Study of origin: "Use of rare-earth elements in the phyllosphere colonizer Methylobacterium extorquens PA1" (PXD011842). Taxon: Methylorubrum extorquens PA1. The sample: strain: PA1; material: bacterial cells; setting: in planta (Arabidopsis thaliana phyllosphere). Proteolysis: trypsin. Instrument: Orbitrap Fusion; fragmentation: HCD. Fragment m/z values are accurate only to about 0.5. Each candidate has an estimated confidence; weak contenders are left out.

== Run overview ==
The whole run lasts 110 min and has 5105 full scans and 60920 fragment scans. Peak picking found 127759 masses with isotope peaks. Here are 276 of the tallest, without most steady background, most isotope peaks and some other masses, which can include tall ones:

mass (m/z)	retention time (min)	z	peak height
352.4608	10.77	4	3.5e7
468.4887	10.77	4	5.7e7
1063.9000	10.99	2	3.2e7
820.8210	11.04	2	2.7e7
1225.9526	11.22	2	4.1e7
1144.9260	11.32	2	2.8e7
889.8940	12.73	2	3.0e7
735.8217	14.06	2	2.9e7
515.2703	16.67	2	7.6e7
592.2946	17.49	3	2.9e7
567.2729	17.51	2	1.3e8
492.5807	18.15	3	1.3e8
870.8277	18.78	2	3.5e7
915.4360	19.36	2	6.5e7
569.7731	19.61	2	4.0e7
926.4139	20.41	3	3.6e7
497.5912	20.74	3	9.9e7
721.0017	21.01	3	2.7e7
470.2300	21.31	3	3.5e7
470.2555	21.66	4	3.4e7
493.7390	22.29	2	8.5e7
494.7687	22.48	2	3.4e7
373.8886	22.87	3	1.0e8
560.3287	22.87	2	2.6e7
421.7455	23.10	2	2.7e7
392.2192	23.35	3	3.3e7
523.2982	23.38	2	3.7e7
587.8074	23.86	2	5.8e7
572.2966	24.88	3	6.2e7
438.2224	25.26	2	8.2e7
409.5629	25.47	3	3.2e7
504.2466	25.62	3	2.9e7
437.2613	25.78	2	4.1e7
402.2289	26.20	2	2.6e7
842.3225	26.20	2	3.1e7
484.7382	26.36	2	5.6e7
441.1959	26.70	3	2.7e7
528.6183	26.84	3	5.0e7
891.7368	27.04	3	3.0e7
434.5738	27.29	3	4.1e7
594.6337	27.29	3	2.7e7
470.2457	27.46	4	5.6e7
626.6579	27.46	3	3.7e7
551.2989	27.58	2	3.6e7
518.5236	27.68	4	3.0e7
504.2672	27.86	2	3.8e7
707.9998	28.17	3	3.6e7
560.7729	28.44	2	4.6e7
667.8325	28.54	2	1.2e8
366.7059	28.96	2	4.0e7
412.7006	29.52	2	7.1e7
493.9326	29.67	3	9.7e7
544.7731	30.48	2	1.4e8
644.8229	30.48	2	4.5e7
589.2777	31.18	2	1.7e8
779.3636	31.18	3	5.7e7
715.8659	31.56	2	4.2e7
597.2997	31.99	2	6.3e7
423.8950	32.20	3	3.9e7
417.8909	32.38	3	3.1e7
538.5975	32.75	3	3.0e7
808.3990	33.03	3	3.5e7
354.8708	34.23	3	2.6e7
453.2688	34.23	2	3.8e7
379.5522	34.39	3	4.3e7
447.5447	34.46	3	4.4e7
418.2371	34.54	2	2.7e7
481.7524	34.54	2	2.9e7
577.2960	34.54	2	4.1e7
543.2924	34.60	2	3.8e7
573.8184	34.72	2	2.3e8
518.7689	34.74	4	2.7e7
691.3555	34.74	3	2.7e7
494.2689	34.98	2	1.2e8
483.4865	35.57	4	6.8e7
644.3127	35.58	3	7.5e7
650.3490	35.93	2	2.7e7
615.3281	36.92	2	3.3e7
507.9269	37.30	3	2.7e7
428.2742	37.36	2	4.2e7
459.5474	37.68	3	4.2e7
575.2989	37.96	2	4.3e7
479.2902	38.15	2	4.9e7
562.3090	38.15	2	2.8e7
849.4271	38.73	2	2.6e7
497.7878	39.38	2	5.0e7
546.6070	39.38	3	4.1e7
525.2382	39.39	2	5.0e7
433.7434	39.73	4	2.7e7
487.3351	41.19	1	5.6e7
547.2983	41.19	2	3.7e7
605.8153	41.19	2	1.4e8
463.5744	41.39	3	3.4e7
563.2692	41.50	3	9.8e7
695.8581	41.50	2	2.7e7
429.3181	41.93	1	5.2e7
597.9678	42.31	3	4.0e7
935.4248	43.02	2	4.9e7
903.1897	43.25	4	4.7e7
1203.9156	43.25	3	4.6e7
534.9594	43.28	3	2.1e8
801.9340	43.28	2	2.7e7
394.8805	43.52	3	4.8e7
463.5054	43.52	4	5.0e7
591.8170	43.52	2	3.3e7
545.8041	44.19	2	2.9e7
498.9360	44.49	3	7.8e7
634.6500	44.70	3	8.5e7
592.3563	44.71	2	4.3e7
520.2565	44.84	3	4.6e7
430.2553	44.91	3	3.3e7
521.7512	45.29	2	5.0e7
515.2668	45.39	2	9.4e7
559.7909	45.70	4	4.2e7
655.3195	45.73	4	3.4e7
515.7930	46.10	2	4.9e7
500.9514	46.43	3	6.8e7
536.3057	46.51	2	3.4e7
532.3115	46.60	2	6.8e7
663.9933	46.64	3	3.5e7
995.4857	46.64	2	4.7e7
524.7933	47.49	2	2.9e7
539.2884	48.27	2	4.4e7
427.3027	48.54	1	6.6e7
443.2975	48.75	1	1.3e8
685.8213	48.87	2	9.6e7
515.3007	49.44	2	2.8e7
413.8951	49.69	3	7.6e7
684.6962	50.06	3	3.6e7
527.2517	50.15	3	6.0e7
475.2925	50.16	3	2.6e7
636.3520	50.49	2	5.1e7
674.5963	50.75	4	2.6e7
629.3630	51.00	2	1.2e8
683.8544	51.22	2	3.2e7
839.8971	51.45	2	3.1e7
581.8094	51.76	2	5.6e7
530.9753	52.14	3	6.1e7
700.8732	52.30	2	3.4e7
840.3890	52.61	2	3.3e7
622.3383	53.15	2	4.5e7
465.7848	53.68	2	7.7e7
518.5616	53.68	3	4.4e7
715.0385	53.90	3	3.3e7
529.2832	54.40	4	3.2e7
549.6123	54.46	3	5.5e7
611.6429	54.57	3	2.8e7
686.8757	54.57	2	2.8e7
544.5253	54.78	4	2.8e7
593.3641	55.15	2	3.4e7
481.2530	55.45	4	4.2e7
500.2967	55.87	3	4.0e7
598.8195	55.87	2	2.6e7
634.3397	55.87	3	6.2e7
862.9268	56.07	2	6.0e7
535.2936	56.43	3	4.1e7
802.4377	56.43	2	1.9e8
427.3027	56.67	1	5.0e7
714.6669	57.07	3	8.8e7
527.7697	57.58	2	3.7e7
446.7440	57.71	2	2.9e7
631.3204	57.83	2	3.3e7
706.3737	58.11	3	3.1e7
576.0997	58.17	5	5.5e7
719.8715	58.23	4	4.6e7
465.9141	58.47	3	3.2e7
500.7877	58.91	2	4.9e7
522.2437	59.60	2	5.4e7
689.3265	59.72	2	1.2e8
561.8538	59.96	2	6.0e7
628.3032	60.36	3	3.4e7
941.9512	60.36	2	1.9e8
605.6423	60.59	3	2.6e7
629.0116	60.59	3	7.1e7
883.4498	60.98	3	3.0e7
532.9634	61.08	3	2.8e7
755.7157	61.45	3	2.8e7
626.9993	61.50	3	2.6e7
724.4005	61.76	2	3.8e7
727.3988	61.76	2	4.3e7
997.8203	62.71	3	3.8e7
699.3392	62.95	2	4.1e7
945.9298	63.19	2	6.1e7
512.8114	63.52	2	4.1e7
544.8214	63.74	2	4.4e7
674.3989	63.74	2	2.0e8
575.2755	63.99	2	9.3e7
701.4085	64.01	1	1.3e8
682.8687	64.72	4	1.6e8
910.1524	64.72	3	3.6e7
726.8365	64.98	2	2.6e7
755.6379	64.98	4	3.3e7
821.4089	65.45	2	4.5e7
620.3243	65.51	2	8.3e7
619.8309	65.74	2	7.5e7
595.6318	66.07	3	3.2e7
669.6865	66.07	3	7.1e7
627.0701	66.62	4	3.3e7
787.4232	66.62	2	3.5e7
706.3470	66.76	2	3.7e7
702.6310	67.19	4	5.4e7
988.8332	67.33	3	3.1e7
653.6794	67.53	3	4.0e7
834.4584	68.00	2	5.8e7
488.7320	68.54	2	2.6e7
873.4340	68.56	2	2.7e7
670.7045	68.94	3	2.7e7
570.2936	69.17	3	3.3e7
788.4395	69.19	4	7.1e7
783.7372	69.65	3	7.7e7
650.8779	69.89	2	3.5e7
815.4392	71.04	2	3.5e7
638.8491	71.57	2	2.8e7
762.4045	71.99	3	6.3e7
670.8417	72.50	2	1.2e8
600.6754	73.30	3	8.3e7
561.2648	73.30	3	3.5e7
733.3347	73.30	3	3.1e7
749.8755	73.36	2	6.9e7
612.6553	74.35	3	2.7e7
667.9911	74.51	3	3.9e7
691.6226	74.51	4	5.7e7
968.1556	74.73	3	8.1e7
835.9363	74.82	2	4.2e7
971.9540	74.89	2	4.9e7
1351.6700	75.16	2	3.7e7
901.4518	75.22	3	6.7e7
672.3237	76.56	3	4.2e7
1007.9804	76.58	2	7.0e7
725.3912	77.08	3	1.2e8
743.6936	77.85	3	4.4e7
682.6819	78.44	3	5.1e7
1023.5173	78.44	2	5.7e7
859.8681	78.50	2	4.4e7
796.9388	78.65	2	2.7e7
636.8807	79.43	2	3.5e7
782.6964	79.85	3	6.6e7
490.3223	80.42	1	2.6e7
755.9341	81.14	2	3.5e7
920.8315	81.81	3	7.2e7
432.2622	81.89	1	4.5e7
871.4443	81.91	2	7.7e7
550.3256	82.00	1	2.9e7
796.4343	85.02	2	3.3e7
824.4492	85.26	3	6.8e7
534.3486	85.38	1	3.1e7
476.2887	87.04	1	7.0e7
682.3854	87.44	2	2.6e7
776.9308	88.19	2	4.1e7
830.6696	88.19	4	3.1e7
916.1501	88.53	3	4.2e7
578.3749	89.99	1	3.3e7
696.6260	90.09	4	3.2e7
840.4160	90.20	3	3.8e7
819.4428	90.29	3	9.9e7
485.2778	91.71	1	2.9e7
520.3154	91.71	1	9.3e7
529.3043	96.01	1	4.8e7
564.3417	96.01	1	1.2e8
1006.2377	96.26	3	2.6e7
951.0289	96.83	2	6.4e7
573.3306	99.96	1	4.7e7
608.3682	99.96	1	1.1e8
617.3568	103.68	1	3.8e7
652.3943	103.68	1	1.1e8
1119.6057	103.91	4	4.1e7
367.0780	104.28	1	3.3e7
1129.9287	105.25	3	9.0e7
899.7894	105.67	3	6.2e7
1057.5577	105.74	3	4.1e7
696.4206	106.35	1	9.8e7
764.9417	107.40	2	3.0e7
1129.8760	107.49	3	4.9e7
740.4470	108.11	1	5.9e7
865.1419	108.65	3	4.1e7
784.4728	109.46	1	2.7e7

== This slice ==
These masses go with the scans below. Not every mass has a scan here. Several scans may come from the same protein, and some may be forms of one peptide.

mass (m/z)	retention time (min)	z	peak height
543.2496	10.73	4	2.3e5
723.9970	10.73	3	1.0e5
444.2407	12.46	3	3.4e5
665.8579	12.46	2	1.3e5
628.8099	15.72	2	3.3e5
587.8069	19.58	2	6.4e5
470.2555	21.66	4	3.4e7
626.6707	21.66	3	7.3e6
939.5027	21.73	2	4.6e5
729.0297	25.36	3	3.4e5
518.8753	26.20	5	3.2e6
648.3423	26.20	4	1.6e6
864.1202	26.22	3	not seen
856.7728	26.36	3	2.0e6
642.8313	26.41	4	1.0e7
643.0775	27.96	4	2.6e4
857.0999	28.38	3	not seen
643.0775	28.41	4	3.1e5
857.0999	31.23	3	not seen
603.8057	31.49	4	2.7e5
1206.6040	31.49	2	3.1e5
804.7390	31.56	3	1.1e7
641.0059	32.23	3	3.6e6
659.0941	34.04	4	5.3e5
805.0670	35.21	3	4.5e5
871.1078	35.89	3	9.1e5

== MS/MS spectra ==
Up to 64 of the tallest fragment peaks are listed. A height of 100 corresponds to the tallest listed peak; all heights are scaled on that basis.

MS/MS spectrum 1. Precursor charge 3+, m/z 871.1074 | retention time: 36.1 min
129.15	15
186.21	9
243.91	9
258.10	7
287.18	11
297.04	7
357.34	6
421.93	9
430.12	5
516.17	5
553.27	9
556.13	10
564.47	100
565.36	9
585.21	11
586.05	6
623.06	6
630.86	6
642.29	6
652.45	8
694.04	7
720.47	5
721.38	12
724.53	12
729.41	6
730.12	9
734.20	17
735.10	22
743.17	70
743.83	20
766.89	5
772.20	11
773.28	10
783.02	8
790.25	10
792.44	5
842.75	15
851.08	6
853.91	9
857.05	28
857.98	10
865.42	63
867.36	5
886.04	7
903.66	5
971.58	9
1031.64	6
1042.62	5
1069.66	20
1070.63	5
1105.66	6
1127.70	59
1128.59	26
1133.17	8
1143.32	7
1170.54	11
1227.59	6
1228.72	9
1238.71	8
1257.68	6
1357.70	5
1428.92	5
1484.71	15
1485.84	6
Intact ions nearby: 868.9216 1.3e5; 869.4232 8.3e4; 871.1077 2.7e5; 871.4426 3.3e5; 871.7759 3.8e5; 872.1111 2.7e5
Explained peaks: nothing assigned
Top hit: no confident match

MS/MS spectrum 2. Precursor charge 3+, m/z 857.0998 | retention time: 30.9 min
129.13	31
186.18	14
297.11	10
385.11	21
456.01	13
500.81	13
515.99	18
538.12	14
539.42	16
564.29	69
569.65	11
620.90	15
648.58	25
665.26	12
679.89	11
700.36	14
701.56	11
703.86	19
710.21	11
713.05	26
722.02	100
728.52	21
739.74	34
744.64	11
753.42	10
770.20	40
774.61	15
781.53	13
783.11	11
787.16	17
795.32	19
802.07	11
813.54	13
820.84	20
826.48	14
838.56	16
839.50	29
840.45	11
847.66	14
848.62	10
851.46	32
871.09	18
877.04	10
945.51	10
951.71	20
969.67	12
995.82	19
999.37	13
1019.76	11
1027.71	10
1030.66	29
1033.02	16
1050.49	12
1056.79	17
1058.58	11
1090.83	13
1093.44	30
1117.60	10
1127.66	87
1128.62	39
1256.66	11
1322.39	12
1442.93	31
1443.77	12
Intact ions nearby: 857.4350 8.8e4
Explained peaks: 129.13: a1 or y1-H2O, 385.11: b3, 515.99: y11^2+, 564.29: y12^2+, 648.58: b13-H2O^2+, 700.36: y22^3+, 770.20: b15^2+ or b24-H2O^3+, 838.56: b17-H2O^2+, 847.66: b17^2+, 851.46: precursor-H2O^3+, 1019.76: b21^2+, 1027.71: b10, 1030.66: y11, 1093.44: y23^2+, 1127.66: y12, 1256.66: y13, 1442.93: b14, 1443.77: b14 M+1
Top hit: RLN[Deamidated]SAGAEQVTGKEPPGGVTSSNSPK (80%)

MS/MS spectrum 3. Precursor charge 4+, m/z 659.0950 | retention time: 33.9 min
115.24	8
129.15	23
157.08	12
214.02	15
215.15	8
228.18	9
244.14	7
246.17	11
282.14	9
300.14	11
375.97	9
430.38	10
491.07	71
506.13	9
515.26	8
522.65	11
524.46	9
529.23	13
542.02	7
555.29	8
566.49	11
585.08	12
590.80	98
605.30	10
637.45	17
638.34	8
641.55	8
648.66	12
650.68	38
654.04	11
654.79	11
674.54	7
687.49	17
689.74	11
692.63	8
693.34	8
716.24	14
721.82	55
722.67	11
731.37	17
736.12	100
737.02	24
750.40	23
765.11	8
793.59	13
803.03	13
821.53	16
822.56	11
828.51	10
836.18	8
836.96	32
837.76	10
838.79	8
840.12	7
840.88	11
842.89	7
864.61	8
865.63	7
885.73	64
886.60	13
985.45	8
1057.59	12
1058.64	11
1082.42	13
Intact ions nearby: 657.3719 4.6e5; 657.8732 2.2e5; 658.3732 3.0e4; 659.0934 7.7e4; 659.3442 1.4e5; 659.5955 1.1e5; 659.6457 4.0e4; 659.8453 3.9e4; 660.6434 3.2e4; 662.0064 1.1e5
Explained peaks: nothing assigned
Top hit: no peptide assigned

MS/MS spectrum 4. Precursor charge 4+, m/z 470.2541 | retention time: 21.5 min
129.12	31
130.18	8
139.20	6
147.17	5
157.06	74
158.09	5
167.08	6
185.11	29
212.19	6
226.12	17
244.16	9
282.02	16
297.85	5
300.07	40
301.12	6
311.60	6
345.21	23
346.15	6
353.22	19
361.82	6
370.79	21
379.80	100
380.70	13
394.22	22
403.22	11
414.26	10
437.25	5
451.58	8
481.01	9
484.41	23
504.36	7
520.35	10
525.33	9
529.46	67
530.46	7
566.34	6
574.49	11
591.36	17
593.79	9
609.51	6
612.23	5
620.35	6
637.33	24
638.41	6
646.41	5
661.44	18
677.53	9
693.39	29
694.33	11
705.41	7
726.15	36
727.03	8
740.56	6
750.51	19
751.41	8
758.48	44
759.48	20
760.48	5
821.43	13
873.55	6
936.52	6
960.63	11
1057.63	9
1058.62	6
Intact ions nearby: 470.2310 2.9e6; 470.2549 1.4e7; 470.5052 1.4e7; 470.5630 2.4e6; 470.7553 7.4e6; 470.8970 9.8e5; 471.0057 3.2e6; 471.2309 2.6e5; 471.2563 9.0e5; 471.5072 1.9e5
Explained peaks: 129.12: y1-H2O, 147.17: y1, 157.06: a2, 167.08: b2-H2O, 185.11: b2, 300.07: b3, 345.21: y3, 353.22: y10^3+, 379.80: y7^2+, 437.25: y8^2+, 481.01: y9^2+, 484.41: y15^3+, 520.35: y10-H2O^2+, 525.33: b5, 529.46: y10^2+, 574.49: y5, 593.79: y12^2+, 609.51: b13^2+, 661.44: y6, 677.53: y14^2+, 693.39: b7, 694.33: b7 M+1, 726.15: y15^2+, 750.51: b8, 751.41: b8 M+1, 758.48: y7, 759.48: y7 M+1, 821.43: b9, 873.55: y8, 960.63: y9, 1057.63: y10, 1058.62: y10 M+1
Top hit: ALDKPPAGAPSDPSTKPTK (98%)

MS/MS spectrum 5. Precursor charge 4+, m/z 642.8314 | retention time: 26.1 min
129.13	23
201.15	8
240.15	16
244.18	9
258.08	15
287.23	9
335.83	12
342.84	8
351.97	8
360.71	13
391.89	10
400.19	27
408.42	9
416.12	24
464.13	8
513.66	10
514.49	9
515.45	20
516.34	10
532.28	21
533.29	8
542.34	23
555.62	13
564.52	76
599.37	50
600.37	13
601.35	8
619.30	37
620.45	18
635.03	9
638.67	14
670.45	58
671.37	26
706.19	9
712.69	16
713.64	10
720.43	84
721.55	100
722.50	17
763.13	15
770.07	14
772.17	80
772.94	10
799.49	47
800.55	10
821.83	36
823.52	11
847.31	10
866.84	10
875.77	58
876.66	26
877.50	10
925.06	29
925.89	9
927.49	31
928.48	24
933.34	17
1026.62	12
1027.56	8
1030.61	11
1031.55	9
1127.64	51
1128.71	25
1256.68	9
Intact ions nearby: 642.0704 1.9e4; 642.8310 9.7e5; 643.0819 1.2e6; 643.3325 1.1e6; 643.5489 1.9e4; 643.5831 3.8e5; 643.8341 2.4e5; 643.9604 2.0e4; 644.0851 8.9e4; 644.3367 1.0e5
Explained peaks: 129.13: a1 or y1-H2O, 244.18: y2, 335.83: b7^2+, 360.71: y7^2+, 400.19: b8^2+, 532.28: y5, 533.29: y5 M+1, 542.34: b5, 564.52: b11^2+ or y12^2+, 599.37: b6, 600.37: b6 M+1, 619.30: y6, 620.45: y6 M+1, 638.67: precursor-H2O^4+, 670.45: b7, 671.37: b7 M+1, 720.43: y7, 721.55: y15^2+ or b14^2+, 763.13: y16-H2O^2+, 770.07: b15^2+, 772.17: y16^2+, 799.49: b8, 800.55: b8 M+1, 821.83: y17^2+, 847.31: b17^2+, 875.77: b18^2+, 925.06: b19^2+, 927.49: b9, 928.48: b9 M+1, 1026.62: b10, 1027.56: b10 M+1, 1030.61: y11, 1031.55: y11 M+1, 1127.64: y12 or b11, 1256.68: y13
Top hit: RLNSAGAEQVTGKEPPGGVTSSNSPK (99%)

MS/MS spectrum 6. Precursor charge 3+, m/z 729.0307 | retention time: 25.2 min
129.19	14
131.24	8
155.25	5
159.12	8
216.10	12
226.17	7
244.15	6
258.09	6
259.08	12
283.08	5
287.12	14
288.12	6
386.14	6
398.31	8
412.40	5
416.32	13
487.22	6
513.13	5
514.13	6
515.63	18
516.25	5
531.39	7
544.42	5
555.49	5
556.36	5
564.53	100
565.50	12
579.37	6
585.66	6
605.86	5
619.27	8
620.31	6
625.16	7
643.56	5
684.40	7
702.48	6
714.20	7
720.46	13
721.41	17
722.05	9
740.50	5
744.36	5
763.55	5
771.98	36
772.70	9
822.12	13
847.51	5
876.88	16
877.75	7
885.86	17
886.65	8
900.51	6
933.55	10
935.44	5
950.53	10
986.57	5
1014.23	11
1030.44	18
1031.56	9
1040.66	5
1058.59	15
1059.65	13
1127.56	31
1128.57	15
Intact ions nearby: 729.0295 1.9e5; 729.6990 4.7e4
Relative to scan 5, this peptide measures about 383.23 Da lighter. Recurring here: scan 5's y2, y6, y7, y11 and y16^2+. Shifted by that mass: that scan's b5 to 159.12 (b2 here), b6 to 216.10 (b3 here), b7 to 287.12 (b4 here), b8 to 416.32 (b5 here), b9 to 544.42 (b6 here).
Explained peaks: 129.19: y1-H2O, 131.24: a2, 159.12: b2, 216.10: b3, 226.17: y2-H2O, 244.15: y2, 287.12: b4, 398.31: b5-H2O, 416.32: b5, 544.42: b6, 564.53: y12^2+, 619.27: y6, 643.56: b7, 702.48: y7-H2O, 720.46: y7, 721.41: y15^2+, 744.36: b8, 771.98: y16^2+, 885.86: y18^2+, 933.55: y10, 1014.23: y21^2+, 1030.44: y11, 1031.56: y11 M+1, 1058.59: b11, 1059.65: b11 M+1, 1127.56: y12, 1128.57: y12 M+1
Top hit: SAGAEQVTGKEPPGGVTSSNSPK (99%)

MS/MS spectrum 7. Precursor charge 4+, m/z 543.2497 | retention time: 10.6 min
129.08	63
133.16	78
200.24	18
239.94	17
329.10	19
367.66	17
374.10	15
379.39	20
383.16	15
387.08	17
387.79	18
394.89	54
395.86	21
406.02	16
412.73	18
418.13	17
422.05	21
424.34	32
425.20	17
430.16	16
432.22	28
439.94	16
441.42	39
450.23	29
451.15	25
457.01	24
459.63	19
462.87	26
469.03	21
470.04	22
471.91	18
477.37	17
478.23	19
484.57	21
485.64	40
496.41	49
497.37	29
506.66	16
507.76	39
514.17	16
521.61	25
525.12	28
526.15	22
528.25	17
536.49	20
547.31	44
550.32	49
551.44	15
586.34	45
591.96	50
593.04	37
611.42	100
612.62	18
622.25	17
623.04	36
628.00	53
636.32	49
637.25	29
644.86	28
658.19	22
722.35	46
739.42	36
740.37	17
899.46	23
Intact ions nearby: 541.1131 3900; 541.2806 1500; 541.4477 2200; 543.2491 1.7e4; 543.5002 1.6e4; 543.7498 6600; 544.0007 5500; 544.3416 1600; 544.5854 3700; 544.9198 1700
Explained peaks: 129.08: y1-H2O, 200.24: b2, 329.10: b3, 422.05: b8^2+, 478.23: y4-H2O or b13^3+, 485.64: b9^2+ or y8^2+, 496.41: y4, 536.49: y9^2+, 550.32: b10^2+, 586.34: b5, 611.42: y5, 636.32: b12^2+, 739.42: y6, 740.37: y6 M+1, 899.46: y7
Top hit: AKEQEKAGQETAC[Carbamidomethyl]QDTM[Oxidation]TK (99%)

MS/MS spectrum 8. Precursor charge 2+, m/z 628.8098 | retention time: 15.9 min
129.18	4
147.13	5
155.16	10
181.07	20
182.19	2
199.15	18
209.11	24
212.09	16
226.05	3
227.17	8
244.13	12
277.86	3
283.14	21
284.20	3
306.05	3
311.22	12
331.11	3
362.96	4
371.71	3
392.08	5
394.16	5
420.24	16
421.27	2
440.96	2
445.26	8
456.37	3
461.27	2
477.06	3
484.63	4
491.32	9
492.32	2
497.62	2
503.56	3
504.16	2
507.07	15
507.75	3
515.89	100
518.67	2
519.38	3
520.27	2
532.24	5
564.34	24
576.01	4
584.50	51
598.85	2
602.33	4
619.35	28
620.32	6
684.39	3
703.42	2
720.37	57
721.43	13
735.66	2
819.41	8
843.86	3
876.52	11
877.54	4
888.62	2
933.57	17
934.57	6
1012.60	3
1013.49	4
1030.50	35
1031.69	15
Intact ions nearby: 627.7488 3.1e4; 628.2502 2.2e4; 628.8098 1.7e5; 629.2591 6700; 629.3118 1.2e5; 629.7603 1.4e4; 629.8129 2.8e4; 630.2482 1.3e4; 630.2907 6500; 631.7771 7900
Relative to scan 6, the neutral mass is about 928.47 Da lighter. The peaks in common include that scan's y2, y6, y7, y10, y11 and y12^2+.
Explained peaks: 129.18: y1-H2O, 147.13: y1, 199.15: a2, 209.11: b2-H2O, 244.13: y2, 331.11: y3, 420.24: b5-H2O, 421.27: b5-H2O M+1, 445.26: y4, 515.89: y11^2+, 519.38: b6-H2O, 532.24: y5, 564.34: y12^2+, 602.33: y6-NH3, 619.35: y6, 703.42: y7-NH3, 720.37: y7, 721.43: y7 M+1, 819.41: y8, 876.52: y9, 877.54: y9 M+1, 933.57: y10, 934.57: y10 M+1, 1012.60: y11-H2O, 1030.50: y11, 1031.69: y11 M+1
Top hit: EPPGGVTSSNSPK (99%)

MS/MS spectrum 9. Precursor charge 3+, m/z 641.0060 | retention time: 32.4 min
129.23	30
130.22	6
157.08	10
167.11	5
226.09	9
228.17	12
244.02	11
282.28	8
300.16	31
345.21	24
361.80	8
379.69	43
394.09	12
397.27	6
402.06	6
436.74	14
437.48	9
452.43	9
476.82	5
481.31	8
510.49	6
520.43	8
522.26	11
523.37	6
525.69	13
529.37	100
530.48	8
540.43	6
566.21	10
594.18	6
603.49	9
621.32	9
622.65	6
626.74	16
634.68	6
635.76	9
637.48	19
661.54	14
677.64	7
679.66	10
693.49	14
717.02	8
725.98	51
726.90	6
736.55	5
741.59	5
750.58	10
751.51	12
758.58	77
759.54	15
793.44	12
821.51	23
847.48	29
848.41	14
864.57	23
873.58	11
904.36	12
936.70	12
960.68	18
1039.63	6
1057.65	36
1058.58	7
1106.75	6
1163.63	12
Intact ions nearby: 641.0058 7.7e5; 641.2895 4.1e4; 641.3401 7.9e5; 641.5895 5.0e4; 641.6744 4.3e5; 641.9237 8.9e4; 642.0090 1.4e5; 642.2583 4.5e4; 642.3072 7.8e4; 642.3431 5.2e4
Against scan 4, the neutral mass is about 43.01 Da heavier. Shared peaks include that scan's y7^2+, y8, y8^2+, y9, y10, y10^2+, y14^2+ and y15^2+. Moved by the same mass: scan 4's b2 to 228.17, b7 to 736.55, b8 to 793.44, b9 to 864.57.
Explained peaks: 129.23: y1-H2O, 228.17: b2, 345.21: y3, 379.69: y7^2+, 397.27: b8^2+, 437.48: y8^2+, 529.37: y10^2+, 540.43: a5, 637.48: a6, 661.54: y6, 677.64: y14^2+, 725.98: y15^2+, 736.55: b7, 741.59: y7-NH3, 758.58: y7, 759.54: y7 M+1, 793.44: b8, 847.48: y17^2+ or b9-NH3, 864.57: b9, 873.58: y8, 904.36: y18^2+, 960.68: y9, 1039.63: y10-H2O, 1057.65: y10, 1058.58: y10 M+1, 1163.63: b12
Top hit: [Carbamyl]-ALDKPPAGAPSDPSTKPTK (75%)

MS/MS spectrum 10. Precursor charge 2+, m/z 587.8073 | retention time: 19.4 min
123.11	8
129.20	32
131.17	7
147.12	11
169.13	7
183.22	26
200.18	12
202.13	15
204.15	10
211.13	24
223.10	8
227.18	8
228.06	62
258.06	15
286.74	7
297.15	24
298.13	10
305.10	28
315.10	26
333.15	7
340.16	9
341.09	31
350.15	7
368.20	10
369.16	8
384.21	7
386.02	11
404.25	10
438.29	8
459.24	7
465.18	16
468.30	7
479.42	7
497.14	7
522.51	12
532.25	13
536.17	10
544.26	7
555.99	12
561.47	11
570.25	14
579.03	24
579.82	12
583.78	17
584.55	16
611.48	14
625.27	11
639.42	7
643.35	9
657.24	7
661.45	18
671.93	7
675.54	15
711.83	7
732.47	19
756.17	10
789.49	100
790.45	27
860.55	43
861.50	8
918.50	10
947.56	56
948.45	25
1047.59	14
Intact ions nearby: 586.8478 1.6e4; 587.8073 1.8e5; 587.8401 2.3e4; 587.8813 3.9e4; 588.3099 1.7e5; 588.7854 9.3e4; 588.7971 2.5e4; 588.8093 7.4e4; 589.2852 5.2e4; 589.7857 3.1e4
Explained peaks: 129.20: y1-H2O, 147.12: y1, 200.18: a2, 204.15: y2, 211.13: b2-NH3, 228.06: b2, 297.15: b3-H2O, 315.10: b3, 368.20: b4-H2O, 404.25: y4, 532.25: y5, 579.03: precursor-H2O^2+, 643.35: b7, 661.45: y6, 732.47: y7, 789.49: y8, 790.45: y8 M+1, 860.55: y9, 861.50: y9 M+1, 947.56: y10, 948.45: y10 M+1
Top hit: LNSAGAEQVTGK (99%)

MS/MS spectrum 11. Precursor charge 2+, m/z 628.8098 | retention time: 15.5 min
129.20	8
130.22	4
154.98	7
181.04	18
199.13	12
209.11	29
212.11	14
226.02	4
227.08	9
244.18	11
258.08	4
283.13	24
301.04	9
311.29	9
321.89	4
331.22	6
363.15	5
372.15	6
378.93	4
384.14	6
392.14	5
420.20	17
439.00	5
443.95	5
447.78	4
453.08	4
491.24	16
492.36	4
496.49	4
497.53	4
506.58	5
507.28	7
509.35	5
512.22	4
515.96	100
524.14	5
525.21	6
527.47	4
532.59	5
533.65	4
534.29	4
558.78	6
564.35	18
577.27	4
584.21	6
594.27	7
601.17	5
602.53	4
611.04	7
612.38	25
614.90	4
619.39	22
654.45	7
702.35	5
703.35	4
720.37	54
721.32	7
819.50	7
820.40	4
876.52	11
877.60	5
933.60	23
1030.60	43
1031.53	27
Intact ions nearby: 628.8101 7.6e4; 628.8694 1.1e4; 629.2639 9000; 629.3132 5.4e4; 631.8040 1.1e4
Same precursor as scan 8 and at about the same time. The peaks in common include that scan's y6, y7, y8, y9, y10, y11, y11^2+ and y12^2+.
Explained peaks: 129.20: y1-H2O, 199.13: a2, 209.11: b2-H2O, 227.08: b2, 244.18: y2, 331.22: y3, 363.15: b4-H2O, 420.20: b5-H2O, 509.35: a6, 515.96: y11^2+, 564.35: y12^2+, 619.39: y6, 702.35: y7-H2O, 720.37: y7, 721.32: y7 M+1, 819.50: y8, 820.40: y8 M+1, 876.52: y9, 877.60: y9 M+1, 933.60: y10, 1030.60: y11, 1031.53: y11 M+1
Top hit: EPPGGVTSSNSPK (99%)

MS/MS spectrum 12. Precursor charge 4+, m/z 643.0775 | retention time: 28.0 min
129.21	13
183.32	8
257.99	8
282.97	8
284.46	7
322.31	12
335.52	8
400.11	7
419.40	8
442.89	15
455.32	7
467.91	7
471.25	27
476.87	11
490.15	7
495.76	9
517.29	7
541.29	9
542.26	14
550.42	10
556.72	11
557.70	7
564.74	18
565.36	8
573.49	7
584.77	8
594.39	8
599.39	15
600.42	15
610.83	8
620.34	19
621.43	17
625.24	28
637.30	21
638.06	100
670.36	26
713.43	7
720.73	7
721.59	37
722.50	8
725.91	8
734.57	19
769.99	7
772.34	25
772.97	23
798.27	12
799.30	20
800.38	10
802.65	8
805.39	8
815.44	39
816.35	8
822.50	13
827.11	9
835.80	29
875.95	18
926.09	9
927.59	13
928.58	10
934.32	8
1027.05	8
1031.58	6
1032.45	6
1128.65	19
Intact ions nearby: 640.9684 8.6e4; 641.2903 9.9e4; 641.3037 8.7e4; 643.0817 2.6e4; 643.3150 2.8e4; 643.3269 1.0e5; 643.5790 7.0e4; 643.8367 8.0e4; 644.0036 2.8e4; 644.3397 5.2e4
Compared with scan 5, this peptide measures about 0.98 Da heavier. Recurring here: that scan's b5, b6, b7, b9, b15^2+ and y16^2+.
Explained peaks: 129.21: a1 or y1-H2O, 467.91: y10^2+, 471.25: b4, 542.26: b5, 564.74: b11^2+ or y12^2+, 599.39: b6, 620.34: y6, 670.36: b7, 721.59: b14^2+ or y7, 769.99: b15^2+, 772.34: y16^2+, 799.30: b8 or y25-H2O^3+, 805.39: y25^3+, 927.59: b9, 928.58: b9 M+1, 934.32: y10, 1031.58: y11, 1128.65: y12
Top hit: RLNSAGAEQVTGKEPPGGVTSSN[Deamidated]SPK (90%)

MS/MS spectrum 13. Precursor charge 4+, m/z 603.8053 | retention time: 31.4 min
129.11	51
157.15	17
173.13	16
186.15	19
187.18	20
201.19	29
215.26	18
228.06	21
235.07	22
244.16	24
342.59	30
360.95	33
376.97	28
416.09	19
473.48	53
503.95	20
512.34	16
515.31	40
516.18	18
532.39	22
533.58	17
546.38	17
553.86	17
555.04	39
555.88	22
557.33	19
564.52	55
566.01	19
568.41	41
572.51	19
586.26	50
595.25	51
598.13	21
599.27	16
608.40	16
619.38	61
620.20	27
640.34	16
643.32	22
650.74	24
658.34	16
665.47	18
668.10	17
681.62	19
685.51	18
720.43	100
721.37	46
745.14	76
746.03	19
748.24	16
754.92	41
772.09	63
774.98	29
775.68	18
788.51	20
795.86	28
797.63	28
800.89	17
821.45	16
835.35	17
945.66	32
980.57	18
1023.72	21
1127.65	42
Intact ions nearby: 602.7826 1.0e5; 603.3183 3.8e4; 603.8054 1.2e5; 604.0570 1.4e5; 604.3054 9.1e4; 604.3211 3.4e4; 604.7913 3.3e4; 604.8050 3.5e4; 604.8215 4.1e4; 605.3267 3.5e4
Compared with scan 5, this peptide measures about 156.10 Da lighter. Shared peaks include scan 5's y2, y5, y6, y7, y7^2+, y16^2+ and y17^2+. Shifted by that mass, divided by the ion's charge: scan 5's b18^2+ to 797.63 (b17^2+ here).
Explained peaks: 129.11: y1-H2O, 228.06: b2, 244.16: y2, 360.95: y7^2+, 515.31: y16^3+ or y5-NH3, 532.39: y5, 564.52: y12^2+, 619.38: y6, 620.20: y6 M+1, 643.32: b7 or b13^2+, 720.43: y7, 721.37: y7 M+1, 772.09: y16^2+, 788.51: b17-H2O^2+, 797.63: b17^2+, 821.45: y17^2+, 1127.65: y12
Top hit: LNSAGAEQVTGKEPPGGVTSSNSPK (99%)

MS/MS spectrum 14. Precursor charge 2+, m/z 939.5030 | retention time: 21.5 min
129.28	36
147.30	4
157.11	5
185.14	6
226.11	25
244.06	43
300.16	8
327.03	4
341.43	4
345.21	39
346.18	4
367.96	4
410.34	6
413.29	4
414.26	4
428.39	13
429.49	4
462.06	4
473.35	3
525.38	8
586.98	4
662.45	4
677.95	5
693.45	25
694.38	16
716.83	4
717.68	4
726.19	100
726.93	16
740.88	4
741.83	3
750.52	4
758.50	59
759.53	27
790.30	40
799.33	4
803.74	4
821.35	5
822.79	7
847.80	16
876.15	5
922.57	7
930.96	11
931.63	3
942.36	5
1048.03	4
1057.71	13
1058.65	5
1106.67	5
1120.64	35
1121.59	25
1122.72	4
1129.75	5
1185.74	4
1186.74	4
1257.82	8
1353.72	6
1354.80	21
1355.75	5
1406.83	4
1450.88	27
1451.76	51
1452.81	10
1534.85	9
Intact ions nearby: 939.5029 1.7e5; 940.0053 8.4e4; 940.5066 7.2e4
The same neutral mass as scan 4, at another charge and at about the same time. Recurring here: that scan's b7, b8, b9, y1, y3, y7, y10 and y15^2+.
Explained peaks: 129.28: y1-H2O, 147.30: y1, 157.11: a2, 185.14: b2, 300.16: b3, 345.21: y3, 410.34: b4-H2O, 428.39: b4, 429.49: b4 M+1, 473.35: y4, 525.38: b5, 693.45: b7, 726.19: y15^2+, 750.52: b8, 758.50: y7, 759.53: y7 M+1, 790.30: y16^2+, 821.35: b9, 847.80: y17^2+, 1057.71: y10, 1058.65: y10 M+1, 1120.64: b12, 1121.59: b12 M+1, 1185.74: y12, 1186.74: y12 M+1, 1353.72: y14, 1450.88: y15
Top hit: ALDKPPAGAPSDPSTKPTK (99%)

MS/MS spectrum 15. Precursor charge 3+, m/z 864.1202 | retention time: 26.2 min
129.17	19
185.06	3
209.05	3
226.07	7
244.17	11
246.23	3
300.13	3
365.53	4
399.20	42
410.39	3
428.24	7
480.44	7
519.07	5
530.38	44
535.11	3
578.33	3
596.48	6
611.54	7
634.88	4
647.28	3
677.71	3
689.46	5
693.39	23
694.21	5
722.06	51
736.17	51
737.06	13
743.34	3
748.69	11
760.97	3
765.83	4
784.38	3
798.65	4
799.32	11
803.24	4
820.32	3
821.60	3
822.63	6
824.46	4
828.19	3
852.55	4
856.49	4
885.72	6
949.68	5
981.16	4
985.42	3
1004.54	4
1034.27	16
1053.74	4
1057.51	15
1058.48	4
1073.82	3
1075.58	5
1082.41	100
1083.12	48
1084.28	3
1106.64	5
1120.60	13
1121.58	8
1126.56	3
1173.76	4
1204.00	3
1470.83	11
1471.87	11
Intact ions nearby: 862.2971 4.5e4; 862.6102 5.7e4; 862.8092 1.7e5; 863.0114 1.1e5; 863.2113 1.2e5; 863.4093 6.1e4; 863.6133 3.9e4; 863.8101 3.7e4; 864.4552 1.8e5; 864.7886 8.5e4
Relative to scan 14, the neutral mass is about 712.35 Da heavier. The peaks in common include scan 14's b2, b3, b4, b7 and b12. Moved by the same mass, divided by the ion's charge: scan 14's y3 to 1057.51 (y10 here), y7 to 1470.83 (y14 here), y15^2+ to 1082.41 (y22^2+ here).
Explained peaks: 185.06: b2, 246.23: y2, 300.13: b3, 428.24: b4, 693.39: b7, 694.21: b7 M+1, 722.06: y22^3+, 736.17: y14^2+, 784.38: y15-H2O^2+, 885.72: y17^2+, 949.68: y19^2+, 1057.51: y10, 1058.48: y10 M+1, 1082.41: y22^2+, 1120.60: b12, 1121.58: b12 M+1, 1470.83: y14, 1471.87: y14 M+1
Top hit: ALDKPPAGAPSDPSTKPTKAGVEEAR (90%)

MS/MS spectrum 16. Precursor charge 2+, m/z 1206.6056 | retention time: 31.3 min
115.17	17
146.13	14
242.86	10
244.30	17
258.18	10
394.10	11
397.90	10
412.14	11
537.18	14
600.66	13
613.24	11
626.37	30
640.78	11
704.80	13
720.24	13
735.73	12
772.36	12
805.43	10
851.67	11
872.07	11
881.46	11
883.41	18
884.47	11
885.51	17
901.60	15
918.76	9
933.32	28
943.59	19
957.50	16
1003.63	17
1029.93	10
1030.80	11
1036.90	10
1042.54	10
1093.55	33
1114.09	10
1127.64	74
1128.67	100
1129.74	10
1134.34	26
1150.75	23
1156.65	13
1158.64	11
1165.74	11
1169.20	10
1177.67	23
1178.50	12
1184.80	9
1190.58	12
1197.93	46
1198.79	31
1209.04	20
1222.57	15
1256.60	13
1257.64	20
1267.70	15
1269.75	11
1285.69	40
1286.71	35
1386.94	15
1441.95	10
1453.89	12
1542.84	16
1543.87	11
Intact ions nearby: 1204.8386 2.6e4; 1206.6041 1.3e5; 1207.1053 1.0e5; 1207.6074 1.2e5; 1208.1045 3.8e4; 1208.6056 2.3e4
Relative to scan 6, the neutral mass is about 227.13 Da heavier. Shared peaks include scan 6's y2, y12 and y18^2+. Shifted by that mass: scan 6's b11 to 1285.69 (b13 here).
Explained peaks: 244.30: y2, 626.37: b7-NH3, 885.51: y18^2+, 943.59: a10, 1127.64: y12, 1128.67: a12, 1156.65: b12, 1197.93: precursor-H2O^2+, 1256.60: y13, 1267.70: b13-H2O, 1285.69: b13, 1286.71: b13 M+1, 1542.84: y16, 1543.87: y16 M+1
Top hit: LNSAGAEQVTGKEPPGGVTSSNSPK (90%)

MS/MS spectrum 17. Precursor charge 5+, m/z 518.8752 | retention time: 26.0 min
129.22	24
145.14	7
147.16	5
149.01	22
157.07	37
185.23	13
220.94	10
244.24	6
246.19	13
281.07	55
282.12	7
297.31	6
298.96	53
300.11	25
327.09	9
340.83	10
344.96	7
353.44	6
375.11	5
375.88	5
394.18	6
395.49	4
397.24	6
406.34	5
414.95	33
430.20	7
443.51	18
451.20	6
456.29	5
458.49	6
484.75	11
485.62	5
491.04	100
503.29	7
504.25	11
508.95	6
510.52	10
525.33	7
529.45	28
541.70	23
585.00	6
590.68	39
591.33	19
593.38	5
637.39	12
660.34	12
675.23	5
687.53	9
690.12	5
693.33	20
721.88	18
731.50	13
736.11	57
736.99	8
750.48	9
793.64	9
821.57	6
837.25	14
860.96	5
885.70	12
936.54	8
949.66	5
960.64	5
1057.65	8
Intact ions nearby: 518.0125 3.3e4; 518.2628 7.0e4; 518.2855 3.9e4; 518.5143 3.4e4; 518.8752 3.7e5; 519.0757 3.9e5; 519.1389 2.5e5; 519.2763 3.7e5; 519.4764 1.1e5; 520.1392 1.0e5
The same neutral mass as scan 15, at another charge and at about the same time. Recurring here: that scan's b2, b7, y2, y10, y14^2+, y17^2+, y19^2+ and y22^3+.
Explained peaks: 157.07: a2 or y1-H2O, 185.23: b2, 246.19: y2, 375.11: y3, 375.88: b8^2+, 430.20: y8^2+, 491.04: y14^3+, 503.29: b11^2+, 504.25: y4, 525.33: b5, 529.45: y10^2+ or y15^3+, 590.68: y17^3+, 593.38: y11^2+, 660.34: y6, 687.53: y13^2+, 693.33: b7, 721.88: y22^3+, 731.50: y7, 736.11: y14^2+, 750.48: b8, 793.64: y15^2+, 821.57: b9, 837.25: y16^2+, 885.70: y17^2+, 949.66: y19^2+, 960.64: y9, 1057.65: y10
Top hit: ALDKPPAGAPSDPSTKPTKAGVEEAR (99%)

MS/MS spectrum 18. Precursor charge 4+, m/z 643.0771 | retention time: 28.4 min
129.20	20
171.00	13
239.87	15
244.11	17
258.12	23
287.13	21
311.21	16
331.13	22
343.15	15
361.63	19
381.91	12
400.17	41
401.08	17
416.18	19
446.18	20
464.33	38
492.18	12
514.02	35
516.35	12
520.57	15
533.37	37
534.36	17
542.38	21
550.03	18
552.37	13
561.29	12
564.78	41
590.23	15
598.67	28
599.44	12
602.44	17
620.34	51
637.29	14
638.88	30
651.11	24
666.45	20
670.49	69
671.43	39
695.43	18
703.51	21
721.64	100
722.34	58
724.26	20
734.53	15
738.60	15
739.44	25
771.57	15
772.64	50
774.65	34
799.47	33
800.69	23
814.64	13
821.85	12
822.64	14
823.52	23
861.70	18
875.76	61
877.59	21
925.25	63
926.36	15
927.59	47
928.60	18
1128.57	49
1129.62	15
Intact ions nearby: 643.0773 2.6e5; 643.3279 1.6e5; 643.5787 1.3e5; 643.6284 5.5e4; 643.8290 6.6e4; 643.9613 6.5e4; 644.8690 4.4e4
The same precursor as scan 12 and at about the same time. The peaks in common include that scan's b5, b7, b9, y6, y12 and y16^2+.
Explained peaks: 129.20: a1 or y1-H2O, 244.11: y2, 331.13: y3, 400.17: b8^2+, 446.18: y4, 464.33: b9^2+, 514.02: b10^2+ or b15^3+, 516.35: y5-NH3 or y11^2+, 533.37: y5, 534.36: y5 M+1, 542.38: b5, 564.78: b11^2+ or y12^2+, 602.44: y6-H2O, 620.34: y6, 638.88: precursor-H2O^4+, 670.49: b7, 671.43: b7 M+1, 721.64: b14^2+ or y7, 722.34: y15^2+, 772.64: y16^2+, 799.47: b8, 821.85: y17^2+, 875.76: b18^2+, 877.59: y9, 925.25: b19^2+, 927.59: b9, 928.60: b9 M+1, 1128.57: y12, 1129.62: y12 M+1
Top hit: RLNSAGAEQVTGKEPPGGVTSSN[Deamidated]SPK (98%)

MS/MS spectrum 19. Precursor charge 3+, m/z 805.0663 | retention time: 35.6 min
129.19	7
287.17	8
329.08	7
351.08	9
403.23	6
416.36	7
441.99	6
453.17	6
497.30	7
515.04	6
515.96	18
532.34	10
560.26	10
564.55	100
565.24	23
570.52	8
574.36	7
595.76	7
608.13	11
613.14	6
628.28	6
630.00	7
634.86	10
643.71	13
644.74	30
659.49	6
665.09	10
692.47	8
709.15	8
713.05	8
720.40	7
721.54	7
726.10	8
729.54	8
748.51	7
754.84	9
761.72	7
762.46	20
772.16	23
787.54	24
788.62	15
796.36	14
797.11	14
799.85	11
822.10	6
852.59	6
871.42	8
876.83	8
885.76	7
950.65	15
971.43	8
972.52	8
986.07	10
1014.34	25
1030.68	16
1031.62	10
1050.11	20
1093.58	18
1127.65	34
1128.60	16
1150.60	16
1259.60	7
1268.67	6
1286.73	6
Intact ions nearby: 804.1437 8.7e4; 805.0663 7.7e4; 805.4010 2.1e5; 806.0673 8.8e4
Relative to scan 13, this peptide measures about 0.98 Da heavier. Recurring here: scan 13's y5, y7, y12, y12^2+ and y16^2+.
Explained peaks: 129.19: y1-H2O, 287.17: a3, 497.30: b6-NH3, 515.96: y11^2+, 532.34: y5, 564.55: y12^2+, 570.52: b12-H2O^2+, 634.86: b13-H2O^2+, 692.47: b14^2+, 720.40: y7, 721.54: y15^2+, 729.54: y23^3+, 772.16: y16^2+, 871.42: b9, 950.65: y19^2+, 972.52: b10, 986.07: y20^2+, 1030.68: y11, 1031.62: y11 M+1, 1050.11: y22^2+, 1093.58: y23^2+, 1127.65: y12, 1128.60: y12 M+1, 1150.60: y24^2+, 1268.67: b13-H2O, 1286.73: b13
Top hit: LNSAGAEQ[Deamidated]VTGKEPPGGVTSSNSPK (60%) or LN[Deamidated]SAGAEQVTGKEPPGGVTSSNSPK (15%)
These differ only in where the modification sits.

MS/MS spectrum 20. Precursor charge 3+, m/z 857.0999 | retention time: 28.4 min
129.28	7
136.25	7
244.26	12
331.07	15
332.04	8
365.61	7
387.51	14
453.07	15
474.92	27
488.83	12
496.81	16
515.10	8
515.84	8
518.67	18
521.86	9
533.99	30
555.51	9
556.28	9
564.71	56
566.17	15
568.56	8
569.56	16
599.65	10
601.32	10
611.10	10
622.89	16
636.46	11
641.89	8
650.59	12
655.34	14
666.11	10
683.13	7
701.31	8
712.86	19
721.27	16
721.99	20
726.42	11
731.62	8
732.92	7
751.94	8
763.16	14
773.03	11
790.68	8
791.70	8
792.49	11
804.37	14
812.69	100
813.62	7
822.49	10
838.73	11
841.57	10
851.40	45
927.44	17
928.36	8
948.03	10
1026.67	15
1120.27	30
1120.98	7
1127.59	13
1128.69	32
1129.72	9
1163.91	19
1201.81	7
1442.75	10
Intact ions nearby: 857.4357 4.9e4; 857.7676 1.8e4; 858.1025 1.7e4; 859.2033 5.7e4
The same neutral mass as scan 18, at another charge and at about the same time. The peaks in common include scan 18's b9, y2, y3 and y12.
Explained peaks: 244.26: y2, 331.07: y3, 564.71: b11^2+ or y12^2+, 721.27: y7, 851.40: precursor-H2O^3+, 927.44: b9, 928.36: b9 M+1, 1026.67: b10, 1120.27: b23^2+, 1127.59: b11, 1128.69: y12, 1129.72: y12 M+1, 1163.91: b24^2+, 1442.75: y15
Top hit: RLNSAGAEQVTGKEPPGGVTSSN[Deamidated]SPK (65%)

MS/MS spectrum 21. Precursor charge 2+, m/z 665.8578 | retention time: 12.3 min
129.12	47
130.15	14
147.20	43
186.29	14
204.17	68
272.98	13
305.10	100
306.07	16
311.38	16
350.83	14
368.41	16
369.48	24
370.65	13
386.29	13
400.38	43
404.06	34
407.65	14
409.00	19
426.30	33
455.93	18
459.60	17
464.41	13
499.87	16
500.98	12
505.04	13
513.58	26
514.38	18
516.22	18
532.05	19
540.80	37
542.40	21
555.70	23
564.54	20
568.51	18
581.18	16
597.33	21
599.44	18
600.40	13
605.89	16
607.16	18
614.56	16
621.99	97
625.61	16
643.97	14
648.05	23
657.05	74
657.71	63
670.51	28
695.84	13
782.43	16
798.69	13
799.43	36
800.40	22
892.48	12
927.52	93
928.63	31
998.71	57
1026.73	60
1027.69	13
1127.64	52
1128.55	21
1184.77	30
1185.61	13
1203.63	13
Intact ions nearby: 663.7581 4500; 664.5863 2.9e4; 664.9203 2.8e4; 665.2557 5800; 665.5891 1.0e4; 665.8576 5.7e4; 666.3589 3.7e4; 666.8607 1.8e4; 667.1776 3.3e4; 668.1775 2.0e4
Compared with scan 10, the neutral mass is about 156.10 Da heavier. Recurring here: that scan's y1, y2 and y4. Moved by the same mass: that scan's b7 to 799.43 (b8 here).
Explained peaks: 129.12: a1, 147.20: y1, 186.29: y2-H2O, 204.17: y2, 305.10: y3, 386.29: y4-H2O or y8-H2O^2+, 400.38: b8^2+, 404.06: y4, 464.41: b9^2+, 542.40: b5, 564.54: b11^2+, 599.44: b6, 657.05: precursor-H2O^2+, 657.71: precursor-NH3^2+, 670.51: b7, 782.43: b8-NH3, 799.43: b8, 800.40: b8 M+1, 927.52: b9, 928.63: b9 M+1, 1026.73: b10, 1027.69: b10 M+1, 1127.64: b11, 1128.55: b11 M+1, 1184.77: b12, 1185.61: b12 M+1
Top hit: RLNSAGAEQVTGK (99%)

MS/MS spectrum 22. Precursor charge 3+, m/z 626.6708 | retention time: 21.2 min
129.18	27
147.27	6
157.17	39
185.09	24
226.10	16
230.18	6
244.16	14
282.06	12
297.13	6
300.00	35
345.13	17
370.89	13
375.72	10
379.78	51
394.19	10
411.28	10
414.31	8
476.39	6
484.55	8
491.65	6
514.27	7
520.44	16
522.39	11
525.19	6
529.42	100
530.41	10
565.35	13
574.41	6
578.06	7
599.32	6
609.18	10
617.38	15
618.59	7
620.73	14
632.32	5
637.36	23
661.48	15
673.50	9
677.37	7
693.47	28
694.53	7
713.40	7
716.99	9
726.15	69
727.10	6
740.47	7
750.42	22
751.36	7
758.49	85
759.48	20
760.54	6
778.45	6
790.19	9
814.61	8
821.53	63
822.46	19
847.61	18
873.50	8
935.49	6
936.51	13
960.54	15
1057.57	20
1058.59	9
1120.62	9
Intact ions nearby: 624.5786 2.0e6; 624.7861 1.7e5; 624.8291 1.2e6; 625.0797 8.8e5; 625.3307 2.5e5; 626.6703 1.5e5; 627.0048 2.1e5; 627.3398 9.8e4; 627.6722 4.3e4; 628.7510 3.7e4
Same neutral mass as scan 14, in a different charge state and at about the same time. Shared peaks include that scan's b12, y1, y3, y7, y10, y15^2+, y16^2+ and y17^2+.
Explained peaks: 129.18: y1-H2O, 147.27: y1, 157.17: a2, 185.09: b2, 230.18: y2-H2O, 300.00: b3, 345.13: y3, 375.72: b8^2+, 379.78: y7^2+, 411.28: b9^2+ or b4-NH3, 520.44: y10-H2O^2+, 525.19: b5, 529.42: y10^2+, 574.41: y5, 620.73: precursor-H2O^3+, 661.48: y6, 677.37: y14^2+, 693.47: b7, 694.53: b7 M+1, 716.99: y15-H2O^2+, 726.15: y15^2+, 740.47: y7-H2O, 750.42: b8, 751.36: b8 M+1, 758.49: y7, 759.48: y7 M+1, 790.19: y16^2+, 821.53: b9, 822.46: b9 M+1, 847.61: y17^2+, 873.50: y8, 960.54: y9, 1057.57: y10, 1058.59: y10 M+1, 1120.62: b12
Top hit: ALDKPPAGAPSDPSTKPTK (98%)

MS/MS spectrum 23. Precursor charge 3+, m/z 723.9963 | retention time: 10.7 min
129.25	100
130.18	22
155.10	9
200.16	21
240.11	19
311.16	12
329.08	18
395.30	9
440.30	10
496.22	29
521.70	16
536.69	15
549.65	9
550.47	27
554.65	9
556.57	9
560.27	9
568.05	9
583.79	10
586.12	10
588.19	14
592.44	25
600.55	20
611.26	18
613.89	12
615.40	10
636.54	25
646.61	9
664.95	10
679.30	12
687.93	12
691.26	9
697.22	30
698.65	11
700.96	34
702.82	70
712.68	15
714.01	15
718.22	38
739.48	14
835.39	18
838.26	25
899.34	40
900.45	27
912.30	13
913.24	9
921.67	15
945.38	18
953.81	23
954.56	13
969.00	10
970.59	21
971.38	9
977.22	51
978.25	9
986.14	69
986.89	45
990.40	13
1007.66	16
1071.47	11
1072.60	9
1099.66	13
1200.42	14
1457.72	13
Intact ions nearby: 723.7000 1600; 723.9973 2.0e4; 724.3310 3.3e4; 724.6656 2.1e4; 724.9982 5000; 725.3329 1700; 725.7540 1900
The same neutral mass as scan 7, at another charge and at about the same time. Shared peaks include that scan's b2, b3, b10^2+, b12^2+, y4, y5, y7 and y9^2+.
Explained peaks: 200.16: b2, 311.16: b3-H2O, 329.08: b3, 395.30: y3, 440.30: b4-NH3, 496.22: y4, 536.69: y9^2+, 550.47: b10^2+, 611.26: y5, 636.54: b12^2+, 664.95: y11^2+, 718.22: precursor-H2O^3+, 838.26: b15^2+, 899.34: y7, 900.45: y7 M+1, 921.67: y16^2+, 970.59: b9, 986.14: y17^2+, 1071.47: y9, 1072.60: y9 M+1, 1099.66: b10, 1200.42: y10
Top hit: AKEQEKAGQETAC[Carbamidomethyl]QDTM[Oxidation]TK (99%)

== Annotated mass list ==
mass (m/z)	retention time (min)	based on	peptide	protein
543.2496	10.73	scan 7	AKEQEKAGQETAC[Carbamidomethyl]QDTM[Oxidation]TK	Cell envelope biogenesis protein TolA (A0A1P8QVN2)
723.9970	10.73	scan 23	AKEQEKAGQETAC[Carbamidomethyl]QDTM[Oxidation]TK	Cell envelope biogenesis protein TolA (A0A1P8QVN2)
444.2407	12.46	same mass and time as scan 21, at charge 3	RLNSAGAEQVTGK	Cell envelope biogenesis protein TolA (A0A1P8QVN2)
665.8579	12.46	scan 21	RLNSAGAEQVTGK	Cell envelope biogenesis protein TolA (A0A1P8QVN2)
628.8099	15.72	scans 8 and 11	EPPGGVTSSNSPK	Cell envelope biogenesis protein TolA (A0A1P8QVN2)
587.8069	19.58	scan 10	LNSAGAEQVTGK	Cell envelope biogenesis protein TolA (A0A1P8QVN2)
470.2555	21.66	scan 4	ALDKPPAGAPSDPSTKPTK	Cell envelope biogenesis protein TolA (A0A1P8QVN2)
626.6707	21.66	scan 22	ALDKPPAGAPSDPSTKPTK	Cell envelope biogenesis protein TolA (A0A1P8QVN2)
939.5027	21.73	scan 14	ALDKPPAGAPSDPSTKPTK	Cell envelope biogenesis protein TolA (A0A1P8QVN2)
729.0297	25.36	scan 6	SAGAEQVTGKEPPGGVTSSNSPK	Cell envelope biogenesis protein TolA (A0A1P8QVN2)
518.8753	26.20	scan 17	ALDKPPAGAPSDPSTKPTKAGVEEAR	Cell envelope biogenesis protein TolA (A0A1P8QVN2)
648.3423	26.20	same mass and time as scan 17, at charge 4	ALDKPPAGAPSDPSTKPTKAGVEEAR	Cell envelope biogenesis protein TolA (A0A1P8QVN2)
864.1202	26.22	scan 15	ALDKPPAGAPSDPSTKPTKAGVEEAR	Cell envelope biogenesis protein TolA (A0A1P8QVN2)
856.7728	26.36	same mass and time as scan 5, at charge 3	RLNSAGAEQVTGKEPPGGVTSSNSPK	Cell envelope biogenesis protein TolA (A0A1P8QVN2)
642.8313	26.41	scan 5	RLNSAGAEQVTGKEPPGGVTSSNSPK	Cell envelope biogenesis protein TolA (A0A1P8QVN2)
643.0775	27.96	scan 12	RLNSAGAEQVTGKEPPGGVTSSN[Deamidated]SPK	Cell envelope biogenesis protein TolA (A0A1P8QVN2)
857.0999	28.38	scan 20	RLNSAGAEQVTGKEPPGGVTSSN[Deamidated]SPK (uncertain)	Cell envelope biogenesis protein TolA (A0A1P8QVN2), if the peptide is right
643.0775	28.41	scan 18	RLNSAGAEQVTGKEPPGGVTSSN[Deamidated]SPK	Cell envelope biogenesis protein TolA (A0A1P8QVN2)
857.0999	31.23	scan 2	RLN[Deamidated]SAGAEQVTGKEPPGGVTSSNSPK (uncertain)	Cell envelope biogenesis protein TolA (A0A1P8QVN2), if the peptide is right
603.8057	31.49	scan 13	LNSAGAEQVTGKEPPGGVTSSNSPK	Cell envelope biogenesis protein TolA (A0A1P8QVN2)
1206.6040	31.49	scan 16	LNSAGAEQVTGKEPPGGVTSSNSPK	Cell envelope biogenesis protein TolA (A0A1P8QVN2)
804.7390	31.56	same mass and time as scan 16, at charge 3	LNSAGAEQVTGKEPPGGVTSSNSPK	Cell envelope biogenesis protein TolA (A0A1P8QVN2)
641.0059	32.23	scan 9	[Carbamyl]-ALDKPPAGAPSDPSTKPTK (uncertain)	Cell envelope biogenesis protein TolA (A0A1P8QVN2), if the peptide is right
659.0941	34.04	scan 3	unlabelled	-
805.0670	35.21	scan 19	LNSAGAEQ[Deamidated]VTGKEPPGGVTSSNSPK (uncertain)	Cell envelope biogenesis protein TolA (A0A1P8QVN2), if the peptide is right
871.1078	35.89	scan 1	unlabelled	-

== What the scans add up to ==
- Scans 4, 5, 6, 7, 8, 10, 11, 12, 13, 14, 15, 16, 17, 18, 21, 22 and 23: 9 peptides of Cell envelope biogenesis protein TolA (KEC54_10485, A0A1P8QVN2, Methylorubrum extorquens). These scans cover residues 35-86 and 92-110 of its 119 residues. Scans 2, 9, 19 and 20 may belong here too.